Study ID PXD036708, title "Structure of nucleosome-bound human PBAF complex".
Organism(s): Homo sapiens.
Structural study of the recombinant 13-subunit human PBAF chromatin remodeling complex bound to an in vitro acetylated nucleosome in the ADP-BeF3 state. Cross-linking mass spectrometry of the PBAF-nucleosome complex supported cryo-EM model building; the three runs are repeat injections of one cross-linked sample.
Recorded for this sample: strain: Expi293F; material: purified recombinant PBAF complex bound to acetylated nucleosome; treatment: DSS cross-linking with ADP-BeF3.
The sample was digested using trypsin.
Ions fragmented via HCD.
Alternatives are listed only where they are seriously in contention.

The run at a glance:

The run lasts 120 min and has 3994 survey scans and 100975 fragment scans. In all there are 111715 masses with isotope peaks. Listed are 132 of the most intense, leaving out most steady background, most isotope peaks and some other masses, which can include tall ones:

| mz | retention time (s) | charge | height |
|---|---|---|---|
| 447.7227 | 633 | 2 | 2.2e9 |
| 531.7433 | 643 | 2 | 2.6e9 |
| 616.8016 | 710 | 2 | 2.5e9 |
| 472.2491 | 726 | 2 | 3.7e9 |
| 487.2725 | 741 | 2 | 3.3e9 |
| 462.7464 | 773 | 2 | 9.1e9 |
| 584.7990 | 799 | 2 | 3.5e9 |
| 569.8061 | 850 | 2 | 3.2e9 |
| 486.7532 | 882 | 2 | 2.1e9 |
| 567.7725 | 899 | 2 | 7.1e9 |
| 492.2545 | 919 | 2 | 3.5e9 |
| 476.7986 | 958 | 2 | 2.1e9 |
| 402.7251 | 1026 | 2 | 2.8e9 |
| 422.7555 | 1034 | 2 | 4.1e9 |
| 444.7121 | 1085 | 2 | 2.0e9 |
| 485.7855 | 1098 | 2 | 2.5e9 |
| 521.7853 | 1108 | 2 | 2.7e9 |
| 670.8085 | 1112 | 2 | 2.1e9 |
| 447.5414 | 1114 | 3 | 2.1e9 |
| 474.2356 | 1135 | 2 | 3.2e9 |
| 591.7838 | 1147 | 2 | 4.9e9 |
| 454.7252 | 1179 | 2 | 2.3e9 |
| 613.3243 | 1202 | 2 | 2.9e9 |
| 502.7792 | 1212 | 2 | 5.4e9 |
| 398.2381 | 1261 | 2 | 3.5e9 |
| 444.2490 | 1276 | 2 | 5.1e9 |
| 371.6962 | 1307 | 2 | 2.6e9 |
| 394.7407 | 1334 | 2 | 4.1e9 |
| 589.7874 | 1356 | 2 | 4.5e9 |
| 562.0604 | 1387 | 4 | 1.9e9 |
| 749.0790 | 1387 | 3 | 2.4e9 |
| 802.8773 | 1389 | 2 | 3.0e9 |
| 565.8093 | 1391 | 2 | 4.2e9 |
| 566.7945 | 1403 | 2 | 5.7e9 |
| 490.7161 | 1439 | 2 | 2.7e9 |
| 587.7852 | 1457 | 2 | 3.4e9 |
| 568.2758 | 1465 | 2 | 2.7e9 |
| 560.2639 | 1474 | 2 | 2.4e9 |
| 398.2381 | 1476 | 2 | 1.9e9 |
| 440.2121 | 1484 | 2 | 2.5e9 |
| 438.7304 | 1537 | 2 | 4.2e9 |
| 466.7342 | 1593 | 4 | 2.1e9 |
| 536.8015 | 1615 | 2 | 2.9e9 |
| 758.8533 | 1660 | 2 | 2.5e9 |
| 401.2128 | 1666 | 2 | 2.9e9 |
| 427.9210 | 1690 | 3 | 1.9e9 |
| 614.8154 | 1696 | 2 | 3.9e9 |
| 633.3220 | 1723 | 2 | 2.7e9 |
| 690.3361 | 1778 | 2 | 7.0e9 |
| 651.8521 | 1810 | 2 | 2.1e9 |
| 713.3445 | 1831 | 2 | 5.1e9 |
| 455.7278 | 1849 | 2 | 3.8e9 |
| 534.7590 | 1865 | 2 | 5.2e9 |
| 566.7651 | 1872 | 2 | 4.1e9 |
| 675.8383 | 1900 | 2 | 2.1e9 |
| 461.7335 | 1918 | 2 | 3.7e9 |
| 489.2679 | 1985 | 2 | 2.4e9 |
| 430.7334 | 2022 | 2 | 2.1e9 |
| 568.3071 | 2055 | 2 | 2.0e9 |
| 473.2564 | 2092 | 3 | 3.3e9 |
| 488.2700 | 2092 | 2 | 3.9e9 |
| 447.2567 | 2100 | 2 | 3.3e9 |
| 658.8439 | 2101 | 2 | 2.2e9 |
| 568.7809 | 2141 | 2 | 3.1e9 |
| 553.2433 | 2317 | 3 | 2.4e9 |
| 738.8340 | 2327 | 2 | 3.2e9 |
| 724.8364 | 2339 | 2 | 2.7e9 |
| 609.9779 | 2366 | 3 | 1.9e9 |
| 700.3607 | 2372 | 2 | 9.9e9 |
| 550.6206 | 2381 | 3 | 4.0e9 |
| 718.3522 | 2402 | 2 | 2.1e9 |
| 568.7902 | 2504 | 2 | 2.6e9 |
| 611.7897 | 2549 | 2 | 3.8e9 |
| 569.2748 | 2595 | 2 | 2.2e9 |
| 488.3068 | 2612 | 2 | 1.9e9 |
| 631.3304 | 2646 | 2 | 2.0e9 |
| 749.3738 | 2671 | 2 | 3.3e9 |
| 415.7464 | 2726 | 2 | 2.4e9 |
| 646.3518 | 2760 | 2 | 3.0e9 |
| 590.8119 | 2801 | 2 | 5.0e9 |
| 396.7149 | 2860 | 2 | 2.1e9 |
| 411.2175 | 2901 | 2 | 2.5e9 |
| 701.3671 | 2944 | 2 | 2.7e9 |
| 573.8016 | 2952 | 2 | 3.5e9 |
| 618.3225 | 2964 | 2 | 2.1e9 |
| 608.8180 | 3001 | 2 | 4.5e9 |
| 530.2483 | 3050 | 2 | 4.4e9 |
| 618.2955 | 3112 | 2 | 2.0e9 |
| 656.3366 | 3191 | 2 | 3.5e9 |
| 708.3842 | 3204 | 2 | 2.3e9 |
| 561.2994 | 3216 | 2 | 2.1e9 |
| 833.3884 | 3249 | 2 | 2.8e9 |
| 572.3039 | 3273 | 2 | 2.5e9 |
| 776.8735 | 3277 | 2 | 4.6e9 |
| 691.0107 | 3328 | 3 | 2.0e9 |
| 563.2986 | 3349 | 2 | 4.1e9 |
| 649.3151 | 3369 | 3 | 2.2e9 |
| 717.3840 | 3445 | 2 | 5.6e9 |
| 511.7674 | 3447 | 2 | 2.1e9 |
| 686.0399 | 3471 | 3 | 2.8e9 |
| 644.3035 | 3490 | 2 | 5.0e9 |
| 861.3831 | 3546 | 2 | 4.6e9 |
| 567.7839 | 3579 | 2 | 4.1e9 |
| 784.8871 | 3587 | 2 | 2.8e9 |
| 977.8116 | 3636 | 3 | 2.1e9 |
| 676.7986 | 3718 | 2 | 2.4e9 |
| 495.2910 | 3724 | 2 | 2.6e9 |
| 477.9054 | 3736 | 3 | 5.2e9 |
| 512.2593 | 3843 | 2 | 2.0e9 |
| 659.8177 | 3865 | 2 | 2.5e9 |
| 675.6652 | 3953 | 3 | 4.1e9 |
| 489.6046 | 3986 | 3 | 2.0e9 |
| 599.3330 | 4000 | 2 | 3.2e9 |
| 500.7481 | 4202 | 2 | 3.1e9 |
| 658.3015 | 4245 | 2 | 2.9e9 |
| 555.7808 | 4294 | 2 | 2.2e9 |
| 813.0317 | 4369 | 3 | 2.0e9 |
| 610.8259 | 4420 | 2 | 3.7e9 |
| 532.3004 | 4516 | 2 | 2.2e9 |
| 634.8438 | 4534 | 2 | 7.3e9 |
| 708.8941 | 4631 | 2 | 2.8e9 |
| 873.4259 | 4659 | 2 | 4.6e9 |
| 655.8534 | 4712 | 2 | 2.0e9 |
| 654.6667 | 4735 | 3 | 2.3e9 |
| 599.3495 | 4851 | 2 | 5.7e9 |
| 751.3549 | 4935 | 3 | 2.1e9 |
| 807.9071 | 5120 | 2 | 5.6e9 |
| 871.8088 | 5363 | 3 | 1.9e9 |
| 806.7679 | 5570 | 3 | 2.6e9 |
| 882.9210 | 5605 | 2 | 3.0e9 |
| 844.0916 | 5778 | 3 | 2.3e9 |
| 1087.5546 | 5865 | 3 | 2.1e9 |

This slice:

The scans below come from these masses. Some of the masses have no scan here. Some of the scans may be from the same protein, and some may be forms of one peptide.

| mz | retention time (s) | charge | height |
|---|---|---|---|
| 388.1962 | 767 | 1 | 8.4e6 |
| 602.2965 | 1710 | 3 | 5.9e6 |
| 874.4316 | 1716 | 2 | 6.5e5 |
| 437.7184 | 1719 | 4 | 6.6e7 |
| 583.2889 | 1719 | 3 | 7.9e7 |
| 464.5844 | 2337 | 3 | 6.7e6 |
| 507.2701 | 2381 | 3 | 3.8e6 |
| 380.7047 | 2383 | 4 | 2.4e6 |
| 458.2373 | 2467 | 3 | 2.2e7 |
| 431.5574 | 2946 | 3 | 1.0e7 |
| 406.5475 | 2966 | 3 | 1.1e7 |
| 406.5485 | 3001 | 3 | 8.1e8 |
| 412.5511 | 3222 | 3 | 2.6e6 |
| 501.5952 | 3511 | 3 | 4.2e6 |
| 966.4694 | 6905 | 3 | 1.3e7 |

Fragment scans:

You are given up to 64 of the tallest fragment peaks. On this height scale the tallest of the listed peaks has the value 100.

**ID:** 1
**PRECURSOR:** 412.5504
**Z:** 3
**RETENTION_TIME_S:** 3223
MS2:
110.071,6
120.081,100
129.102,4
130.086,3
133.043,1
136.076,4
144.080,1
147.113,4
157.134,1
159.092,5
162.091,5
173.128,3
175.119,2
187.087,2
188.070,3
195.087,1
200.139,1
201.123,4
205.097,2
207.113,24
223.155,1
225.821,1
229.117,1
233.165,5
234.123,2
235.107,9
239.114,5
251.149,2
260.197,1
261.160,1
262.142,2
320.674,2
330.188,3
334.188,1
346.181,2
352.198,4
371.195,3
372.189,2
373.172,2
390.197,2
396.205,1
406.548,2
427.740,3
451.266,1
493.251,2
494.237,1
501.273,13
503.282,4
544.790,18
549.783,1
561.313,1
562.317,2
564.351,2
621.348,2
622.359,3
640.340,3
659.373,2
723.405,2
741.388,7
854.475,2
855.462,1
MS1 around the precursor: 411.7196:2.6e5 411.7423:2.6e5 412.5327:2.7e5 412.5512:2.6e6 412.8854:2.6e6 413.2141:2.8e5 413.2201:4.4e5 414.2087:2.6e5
Top hit: FSFITHLQDK [almost certain, 99%]
Protein: AT-rich interactive domain-containing protein 2 (ARID2, Q68CP9)
Interpreted peaks: F immonium 120.081, a2 207.113, y9²⁺ 544.790, y8²⁺ 501.273, b2 235.107, y6 741.388, H immonium 110.071, int. TH 239.114, int. FI-CO 233.165, y1-H2O 129.102, y4 503.282, y1 147.113, int. ITH 352.198, y7²⁺ 427.740, y5 640.340, y1-NH3 130.086, y6²⁺ 371.195, y3-NH3 373.172, y2 262.142, y7 854.475, precursor-H2O³⁺ 406.548, y3-H2O 372.189, int. HL 251.149, y3 390.197, y3-NH3²⁺ 187.087, y5²⁺ 320.674, int. HL-CO 223.155, int. ITH-H2O 334.188, int. FI 261.160, int. HLQD 494.237

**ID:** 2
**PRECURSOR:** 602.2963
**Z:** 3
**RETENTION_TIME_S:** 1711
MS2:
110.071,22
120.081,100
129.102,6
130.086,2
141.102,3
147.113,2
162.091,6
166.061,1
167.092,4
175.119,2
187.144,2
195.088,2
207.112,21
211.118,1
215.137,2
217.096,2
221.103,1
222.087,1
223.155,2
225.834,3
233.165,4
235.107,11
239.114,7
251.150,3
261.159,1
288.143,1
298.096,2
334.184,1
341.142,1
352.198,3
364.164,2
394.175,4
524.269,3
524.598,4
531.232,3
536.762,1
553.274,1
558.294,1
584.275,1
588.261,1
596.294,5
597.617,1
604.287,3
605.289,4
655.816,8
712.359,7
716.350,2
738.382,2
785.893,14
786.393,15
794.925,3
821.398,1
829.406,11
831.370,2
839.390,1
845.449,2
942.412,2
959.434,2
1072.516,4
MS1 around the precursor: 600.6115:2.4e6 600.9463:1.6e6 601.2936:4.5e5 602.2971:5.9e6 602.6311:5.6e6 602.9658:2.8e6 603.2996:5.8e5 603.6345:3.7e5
Compared with scan 1, the neutral mass is about 569.24 Da heavier. Shared peaks include that scan's b2 and y1. Moved by the same mass, divided by the ion's charge: that scan's y2 to 831.370 (y6 here), y3 to 959.434 (y7 here), y4 to 1072.516 (y8 here), y5²⁺ to 605.289 (y9²⁺ here), y6²⁺ to 655.816 (y10²⁺ here).
Top hit: FSFITHLQDK[+57.0215]HC[+57.0215]SK [about even, 60%]; else FSFITHLQDKH[+57.0215]C[+57.0215]SK [less likely, 15%]
Localization is not certain.
Protein: AT-rich interactive domain-containing protein 2 (ARID2, Q68CP9), if the peptide is right
Interpreted peaks under the best match: F immonium 120.081, H immonium 110.071, a2 207.112, y12²⁺ 13C 786.393, y12²⁺ 785.893, b2 235.107, y13²⁺ 829.406, y10²⁺ 655.816, int. TH 239.114, y11²⁺ 712.359, y1-H2O 129.102, precursor-H2O³⁺ 596.294, y9²⁺ 605.289, int. FI-CO 233.165, y3 394.175, y8 1072.516, int. ITH 352.198, y4 531.232, int. HL 251.150, y5 716.350, b3-H2O 364.164, int. HL-CO 223.155, y1 147.113, int. IT 215.137, int. IT-CO 187.144, y7 959.434, y6 831.370, y7-NH3 942.412, b2-H2O 217.096, y1-NH3 130.086, int. HC[+57.0215] 298.096, int. TH-CO 211.118, y13³⁺ 553.274, int. ITH-H2O 334.184, int. FI 261.159, y8²⁺ 536.762, int. TH-H2O 221.103

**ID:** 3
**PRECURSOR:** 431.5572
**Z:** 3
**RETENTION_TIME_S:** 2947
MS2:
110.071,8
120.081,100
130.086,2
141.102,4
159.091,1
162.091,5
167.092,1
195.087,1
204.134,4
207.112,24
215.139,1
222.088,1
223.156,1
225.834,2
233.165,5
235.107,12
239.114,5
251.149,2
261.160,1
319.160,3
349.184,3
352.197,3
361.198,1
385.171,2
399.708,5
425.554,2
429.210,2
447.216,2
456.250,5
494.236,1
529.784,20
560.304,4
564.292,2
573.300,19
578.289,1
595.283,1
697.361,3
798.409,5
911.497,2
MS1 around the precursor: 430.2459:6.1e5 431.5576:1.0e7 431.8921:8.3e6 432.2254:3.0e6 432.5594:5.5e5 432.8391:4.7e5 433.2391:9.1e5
Against scan 1, this peptide measures about 57.02 Da heavier. Shared peaks include that scan's b2. Shifted by that mass: that scan's y1 to 204.134, y2 to 319.160, y3 to 447.216, y4 to 560.304, y5 to 697.361.
Top hit: FSFITHLQDK[+57.0215] [about even, 60%]; else FSFITHLQD[+57.0215]K [less likely, 10%]
Localization is not certain.
Protein: AT-rich interactive domain-containing protein 2 (ARID2, Q68CP9), if the peptide is right
Interpreted peaks under the best match: F immonium 120.081, a2 207.112, y8²⁺ 529.784, y9²⁺ 573.300, b2 235.107, H immonium 110.071, y6 798.409, y7²⁺ 456.250, int. TH 239.114, int. FI-CO 233.165, y6²⁺ 399.708, y4 560.304, y1 204.134, y5 697.361, y2 319.160, y5²⁺ 349.184, int. ITH 352.197, precursor-H2O³⁺ 425.554, y3-H2O 429.210, y9-H2O²⁺ 564.292, y3 447.216, int. HL 251.149, y7 911.497, int. FI 261.160, int. IT 215.139, int. HL-CO 223.156, int. HLQD 494.236

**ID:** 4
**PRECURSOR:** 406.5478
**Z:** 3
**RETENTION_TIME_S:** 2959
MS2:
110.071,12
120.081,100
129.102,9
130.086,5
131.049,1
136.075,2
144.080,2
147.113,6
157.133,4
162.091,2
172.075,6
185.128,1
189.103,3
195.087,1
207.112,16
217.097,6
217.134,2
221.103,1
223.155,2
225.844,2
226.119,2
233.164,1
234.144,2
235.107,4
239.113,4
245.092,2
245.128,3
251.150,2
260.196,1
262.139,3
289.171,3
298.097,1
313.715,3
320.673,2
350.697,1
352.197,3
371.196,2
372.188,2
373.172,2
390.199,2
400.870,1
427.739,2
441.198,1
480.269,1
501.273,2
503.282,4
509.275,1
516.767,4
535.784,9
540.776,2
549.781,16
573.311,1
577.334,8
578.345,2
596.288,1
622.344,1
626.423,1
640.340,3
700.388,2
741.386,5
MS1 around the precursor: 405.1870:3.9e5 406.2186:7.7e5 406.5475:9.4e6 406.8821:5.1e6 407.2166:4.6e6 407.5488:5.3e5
Compared with scan 1, this peptide measures about 18.01 Da lighter. The peaks in common include scan 1's y3, y4, y5, y5²⁺, y6, y6²⁺, y7²⁺ and y8²⁺. Shifted by that mass, divided by the ion's charge: that scan's b2 to 217.097, y9²⁺ to 535.784.
Top hit: FS[-18.0106]FITHLQDK [highly likely, 85%]
Protein: AT-rich interactive domain-containing protein 2 (ARID2, Q68CP9)
Interpreted peaks: F immonium 120.081, H immonium 110.071, y9²⁺ 535.784, y1-H2O 129.102, b2 217.097, y1 147.113, y1-NH3 130.086, y6 741.386, int. TH 239.113, y4 503.282, a2 189.103, y2 262.139, int. ITH 352.197, y5 640.340, y7²⁺ 427.739, y3-NH3 373.172, y3-H2O 372.188, y6²⁺ 371.196, int. HL 251.150, y5²⁺ 320.673, y8²⁺ 501.273, y3 390.199, int. HL-CO 223.155, precursor-NH3³⁺ 400.870, int. TH-H2O 221.103

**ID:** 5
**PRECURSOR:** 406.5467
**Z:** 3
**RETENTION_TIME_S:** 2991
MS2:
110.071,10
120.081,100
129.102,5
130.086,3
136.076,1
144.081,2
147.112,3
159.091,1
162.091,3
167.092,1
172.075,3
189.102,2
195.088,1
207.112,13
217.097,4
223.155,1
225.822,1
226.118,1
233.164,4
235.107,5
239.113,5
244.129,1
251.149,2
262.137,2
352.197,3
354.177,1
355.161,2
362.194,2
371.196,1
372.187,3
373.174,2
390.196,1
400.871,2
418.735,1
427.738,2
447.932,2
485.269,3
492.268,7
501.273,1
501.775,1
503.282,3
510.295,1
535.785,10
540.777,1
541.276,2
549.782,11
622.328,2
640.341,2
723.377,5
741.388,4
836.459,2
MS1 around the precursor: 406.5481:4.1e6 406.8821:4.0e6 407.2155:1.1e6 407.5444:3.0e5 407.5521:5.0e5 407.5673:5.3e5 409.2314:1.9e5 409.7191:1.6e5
Top hit: unknown

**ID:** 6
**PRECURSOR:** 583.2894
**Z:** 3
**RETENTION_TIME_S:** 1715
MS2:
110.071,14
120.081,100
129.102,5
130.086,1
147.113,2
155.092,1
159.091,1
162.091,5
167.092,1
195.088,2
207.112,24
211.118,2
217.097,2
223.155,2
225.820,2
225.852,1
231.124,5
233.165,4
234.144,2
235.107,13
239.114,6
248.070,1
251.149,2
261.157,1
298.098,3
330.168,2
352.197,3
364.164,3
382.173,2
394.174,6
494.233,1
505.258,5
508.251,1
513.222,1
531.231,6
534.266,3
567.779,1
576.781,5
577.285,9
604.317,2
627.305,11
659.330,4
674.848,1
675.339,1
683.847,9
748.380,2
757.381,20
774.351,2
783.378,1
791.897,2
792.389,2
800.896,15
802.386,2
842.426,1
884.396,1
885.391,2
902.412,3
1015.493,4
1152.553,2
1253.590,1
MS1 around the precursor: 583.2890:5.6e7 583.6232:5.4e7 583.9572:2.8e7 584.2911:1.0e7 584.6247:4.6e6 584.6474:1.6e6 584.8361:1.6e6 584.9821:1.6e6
Compared with scan 1, the neutral mass is about 512.22 Da heavier. Recurring here: scan 1's b2 and y1. Moved by the same mass, divided by the ion's charge: that scan's y2 to 774.351 (y6 here), y3 to 902.412 (y7 here), y4 to 1015.493 (y8 here), y5 to 1152.553 (y9 here), y5²⁺ to 576.781 (y9²⁺ here).
Top hit: FSFITHLQDKHC[+57.0215]SK [almost certain, 99%]
Protein: AT-rich interactive domain-containing protein 2 (ARID2, Q68CP9)
Interpreted peaks: F immonium 120.081, a2 207.112, y12²⁺ 757.381, y13²⁺ 800.896, H immonium 110.071, b2 235.107, y10²⁺ 627.305, precursor-H2O³⁺ 577.285, y11²⁺ 683.847, y3 394.174, int. TH 239.114, y4 531.231, y9²⁺ 576.781, y12³⁺ 505.258, y1-H2O 129.102, y8 1015.493, y5 659.330, int. FI-CO 233.165, int. ITH 352.197, y7 902.412, b3-H2O 364.164, int. HC[+57.0215] 298.098, y13³⁺ 534.266, int. HL 251.149, y2 234.144, y13-H2O²⁺ 791.897, int. HL-CO 223.155, y6 774.351, y9 1152.553, y5²⁺ 330.168, b2-H2O 217.097, int. TH-CO 211.118, y1 147.113, y12-H2O²⁺ 748.380, y7-NH3 885.391, b3 382.173, int. HLQD 494.233, y10 1253.590, int. FI 261.157, y7-H2O 884.396, y8²⁺ 508.251, y1-NH3 130.086, int. C[+57.0215]S 248.070, y4-H2O 513.222, y11-NH3²⁺ 675.339, y11-H2O²⁺ 674.848, y9-H2O²⁺ 567.779

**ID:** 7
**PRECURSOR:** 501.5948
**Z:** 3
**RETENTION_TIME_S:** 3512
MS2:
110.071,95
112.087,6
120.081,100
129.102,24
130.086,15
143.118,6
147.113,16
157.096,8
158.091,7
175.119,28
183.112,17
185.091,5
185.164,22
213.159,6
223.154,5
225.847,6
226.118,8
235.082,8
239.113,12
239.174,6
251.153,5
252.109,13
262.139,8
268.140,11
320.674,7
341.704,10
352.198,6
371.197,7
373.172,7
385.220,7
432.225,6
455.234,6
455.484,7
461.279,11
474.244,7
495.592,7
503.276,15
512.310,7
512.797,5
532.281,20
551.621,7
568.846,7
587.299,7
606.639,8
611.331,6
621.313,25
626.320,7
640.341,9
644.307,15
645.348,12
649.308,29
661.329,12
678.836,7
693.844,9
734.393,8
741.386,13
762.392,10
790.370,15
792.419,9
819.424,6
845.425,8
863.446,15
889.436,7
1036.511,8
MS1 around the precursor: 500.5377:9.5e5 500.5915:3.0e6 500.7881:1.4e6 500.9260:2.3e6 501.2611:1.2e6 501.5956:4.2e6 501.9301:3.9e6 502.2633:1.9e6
Compared with scan 1, this peptide measures about 267.13 Da heavier. Shared peaks include that scan's y1, y2, y5, y5²⁺, y6 and y6²⁺.
Top hit: [-17.0265]-QRFSFITHLQDK [almost certain, 99%]
Protein: AT-rich interactive domain-containing protein 2 (ARID2, Q68CP9)
Interpreted peaks: F immonium 120.081, H immonium 110.071, b5 649.308, a5 621.313, y1-H2O 129.102, y1 147.113, y1-NH3 130.086, b7 863.446, y6 741.386, int. TH 239.113, b2 268.140, b6 762.392, y5 640.341, a6 734.393, b7-H2O 845.425, y2 262.139, y5²⁺ 320.674, b11²⁺ 678.836, y6²⁺ 371.197, precursor-H2O³⁺ 495.592, y3-NH3 373.172, int. ITH 352.198, b7²⁺ 432.225, R-NH3 immonium 112.087

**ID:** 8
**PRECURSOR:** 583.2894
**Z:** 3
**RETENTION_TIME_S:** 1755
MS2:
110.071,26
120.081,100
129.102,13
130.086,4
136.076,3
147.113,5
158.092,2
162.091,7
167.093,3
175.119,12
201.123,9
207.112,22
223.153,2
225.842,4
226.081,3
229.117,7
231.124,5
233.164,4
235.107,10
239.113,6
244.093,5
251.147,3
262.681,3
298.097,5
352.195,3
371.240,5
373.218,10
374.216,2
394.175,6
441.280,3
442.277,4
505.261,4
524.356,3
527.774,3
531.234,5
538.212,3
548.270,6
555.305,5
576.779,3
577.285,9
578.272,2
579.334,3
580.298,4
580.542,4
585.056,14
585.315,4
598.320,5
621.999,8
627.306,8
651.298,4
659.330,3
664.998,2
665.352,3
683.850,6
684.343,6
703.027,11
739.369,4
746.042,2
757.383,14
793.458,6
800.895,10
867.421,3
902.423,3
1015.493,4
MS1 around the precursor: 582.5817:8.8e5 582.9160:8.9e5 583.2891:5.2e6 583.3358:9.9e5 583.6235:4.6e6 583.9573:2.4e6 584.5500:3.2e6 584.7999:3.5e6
Same precursor as scan 6. Recurring here: that scan's y7, y8, y9²⁺, y10²⁺, y11²⁺, y12²⁺, y12³⁺ and y13²⁺.
Top hit: FSFITHLQDKHC[+57.0215]SK [almost certain, 99%]
Protein: AT-rich interactive domain-containing protein 2 (ARID2, Q68CP9)
Interpreted peaks: F immonium 120.081, H immonium 110.071, a2 207.112, y12²⁺ 757.383, y1-H2O 129.102, b2 235.107, y13²⁺ 800.895, precursor-H2O³⁺ 577.285, y10²⁺ 627.306, y11²⁺ 683.850, int. TH 239.113, y3 394.175, y4 531.234, int. HC[+57.0215] 298.097, int. QD 244.093, y1 147.113, y12³⁺ 505.261, y1-NH3 130.086, y8 1015.493, y9²⁺ 576.779, y5 659.330, int. ITH 352.195, y7 902.423

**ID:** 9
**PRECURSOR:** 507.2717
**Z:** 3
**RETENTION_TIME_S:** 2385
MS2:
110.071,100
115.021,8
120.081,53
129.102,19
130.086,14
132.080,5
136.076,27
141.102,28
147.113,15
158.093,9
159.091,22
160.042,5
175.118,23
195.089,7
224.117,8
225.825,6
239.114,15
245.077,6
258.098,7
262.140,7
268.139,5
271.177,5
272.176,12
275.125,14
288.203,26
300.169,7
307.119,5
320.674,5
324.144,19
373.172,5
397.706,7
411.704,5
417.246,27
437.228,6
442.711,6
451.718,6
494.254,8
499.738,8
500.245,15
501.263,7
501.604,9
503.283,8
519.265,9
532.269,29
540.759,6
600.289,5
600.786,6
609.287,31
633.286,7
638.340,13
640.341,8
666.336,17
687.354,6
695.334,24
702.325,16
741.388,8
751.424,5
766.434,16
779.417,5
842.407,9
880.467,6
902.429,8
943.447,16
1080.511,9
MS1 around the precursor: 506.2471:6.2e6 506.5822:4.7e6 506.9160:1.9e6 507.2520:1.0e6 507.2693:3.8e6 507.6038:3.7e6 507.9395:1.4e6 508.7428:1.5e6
Against scan 7, this peptide measures about 17.03 Da heavier. Shared peaks include that scan's y1, y2, y5, y5²⁺ and y6. Moved by the same mass, divided by the ion's charge: that scan's b5 to 666.336, b6 to 779.417, b7 to 880.467, b11²⁺ to 687.354.
Top hit: QRFSFITHLQDK [almost certain, 99%]
Protein: AT-rich interactive domain-containing protein 2 (ARID2, Q68CP9)
Interpreted peaks: H immonium 110.071, F immonium 120.081, y1-H2O 129.102, b5 666.336, y1 147.113, y1-NH3 130.086, a5 638.340, b4 519.265, y5 640.341, y4 503.283, y6 741.388, y2 262.140, b11²⁺ 687.354, b7 880.467, b2-NH3 268.139, y3-NH3 373.172, b6 779.417, a6 751.424, y5²⁺ 320.674

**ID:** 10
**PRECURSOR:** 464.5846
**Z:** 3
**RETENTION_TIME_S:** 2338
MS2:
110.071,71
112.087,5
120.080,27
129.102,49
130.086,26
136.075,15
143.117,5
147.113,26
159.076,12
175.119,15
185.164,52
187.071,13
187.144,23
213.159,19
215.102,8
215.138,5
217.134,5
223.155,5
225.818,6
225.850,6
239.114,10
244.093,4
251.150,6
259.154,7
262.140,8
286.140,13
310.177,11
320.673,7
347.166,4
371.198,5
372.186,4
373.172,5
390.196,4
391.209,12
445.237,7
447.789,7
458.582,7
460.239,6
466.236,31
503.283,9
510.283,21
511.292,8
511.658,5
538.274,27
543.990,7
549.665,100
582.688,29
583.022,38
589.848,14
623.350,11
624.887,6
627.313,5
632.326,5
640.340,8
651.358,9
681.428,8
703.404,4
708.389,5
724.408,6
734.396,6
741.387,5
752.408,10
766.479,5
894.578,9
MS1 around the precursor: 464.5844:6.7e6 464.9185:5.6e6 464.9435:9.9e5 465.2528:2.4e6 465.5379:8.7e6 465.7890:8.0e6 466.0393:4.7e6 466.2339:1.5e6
Relative to scan 9, this peptide measures about 128.06 Da lighter. Shared peaks include that scan's y1, y2, y4, y5, y5²⁺ and y6. Shifted by that mass: scan 9's b4 to 391.209 (b3 here), b5 to 538.274 (b4 here), b6 to 651.358 (b5 here), b7 to 752.408 (b6 here).
Top hit: RFSFITHLQDK [almost certain, 99%]
Protein: AT-rich interactive domain-containing protein 2 (ARID2, Q68CP9)
Interpreted peaks: H immonium 110.071, y1-H2O 129.102, F immonium 120.080, b4 538.274, y1-NH3 130.086, y1 147.113, a4 510.283, b3 391.209, b6 752.408, y4 503.283, b5 651.358, y2 262.140, y5 640.340, precursor-H2O³⁺ 458.582, y5²⁺ 320.673, b7²⁺ 445.237, a6 724.408, b6-H2O 734.396, R-NH3 immonium 112.087, y3-NH3 373.172, y6²⁺ 371.198, y6 741.387, y3 390.196, y3-H2O 372.186

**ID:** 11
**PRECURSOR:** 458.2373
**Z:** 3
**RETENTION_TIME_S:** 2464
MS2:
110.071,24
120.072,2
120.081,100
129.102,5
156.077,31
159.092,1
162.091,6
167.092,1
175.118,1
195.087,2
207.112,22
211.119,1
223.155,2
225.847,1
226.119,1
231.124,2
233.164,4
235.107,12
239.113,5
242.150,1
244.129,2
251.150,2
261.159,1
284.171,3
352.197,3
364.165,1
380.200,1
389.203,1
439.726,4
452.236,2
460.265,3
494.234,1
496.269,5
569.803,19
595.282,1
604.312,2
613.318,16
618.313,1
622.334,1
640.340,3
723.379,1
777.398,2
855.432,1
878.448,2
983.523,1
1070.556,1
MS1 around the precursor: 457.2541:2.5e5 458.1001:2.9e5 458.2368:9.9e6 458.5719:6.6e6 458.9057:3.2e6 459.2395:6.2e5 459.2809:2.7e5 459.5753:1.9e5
Compared with scan 1, this peptide measures about 137.06 Da heavier. The peaks in common include that scan's b2. Moved by the same mass, divided by the ion's charge: that scan's y1 to 284.171 (y2 here), y4 to 640.340 (y5 here), y5 to 777.398 (y6 here), y5²⁺ to 389.203 (y6²⁺ here), y6 to 878.448 (y7 here).
Top hit: FSFITHLQDKH [almost certain, 99%]
Protein: AT-rich interactive domain-containing protein 2 (ARID2, Q68CP9)
Interpreted peaks: F immonium 120.081, y1 156.077, H immonium 110.071, a2 207.112, y9²⁺ 569.803, y10²⁺ 613.318, b2 235.107, int. TH 239.113, y8²⁺ 496.269, y7²⁺ 439.726, int. FI-CO 233.164, int. ITH 352.197, y2 284.171, y5 640.340, y7 878.448, int. HL 251.150, precursor-H2O³⁺ 452.236, int. HL-CO 223.155, y6 777.398, y10-H2O²⁺ 604.312, int. DK 244.129, y6²⁺ 389.203, b3-H2O 364.165, int. LQ 242.150, y6-H2O²⁺ 380.200, y5-H2O 622.334, int. FI 261.159, int. HLQD 494.234, int. TH-CO 211.119

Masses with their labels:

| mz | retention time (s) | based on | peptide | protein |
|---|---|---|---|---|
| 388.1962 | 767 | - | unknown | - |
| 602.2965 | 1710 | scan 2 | FSFITHLQDK[+57.0215]HC[+57.0215]SK (uncertain) | ARID2, if the peptide is right |
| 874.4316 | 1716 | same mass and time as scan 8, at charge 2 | FSFITHLQDKHC[+57.0215]SK | ARID2 |
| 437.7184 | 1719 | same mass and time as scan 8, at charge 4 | FSFITHLQDKHC[+57.0215]SK | ARID2 |
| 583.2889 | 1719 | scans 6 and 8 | FSFITHLQDKHC[+57.0215]SK | ARID2 |
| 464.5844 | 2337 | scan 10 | RFSFITHLQDK | ARID2 |
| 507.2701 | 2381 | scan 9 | QRFSFITHLQDK | ARID2 |
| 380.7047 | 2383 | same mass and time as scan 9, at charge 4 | QRFSFITHLQDK | ARID2 |
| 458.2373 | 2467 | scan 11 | FSFITHLQDKH | ARID2 |
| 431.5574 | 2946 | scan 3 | FSFITHLQDK[+57.0215] (uncertain) | ARID2, if the peptide is right |
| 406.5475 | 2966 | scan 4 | FS[-18.0106]FITHLQDK | ARID2 |
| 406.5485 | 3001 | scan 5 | unknown | - |
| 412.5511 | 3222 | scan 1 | FSFITHLQDK | ARID2 |
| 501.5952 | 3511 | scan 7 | [-17.0265]-QRFSFITHLQDK | ARID2 |
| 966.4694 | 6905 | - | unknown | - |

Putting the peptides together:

- Scans 1, 4, 6, 7, 8, 9, 10 and 11: 5 peptides of AT-rich interactive domain-containing protein 2 (ARID2, Q68CP9). These scans cover residues 1678-1693 of its 1835 residues. Scans 2 and 3 may belong here too.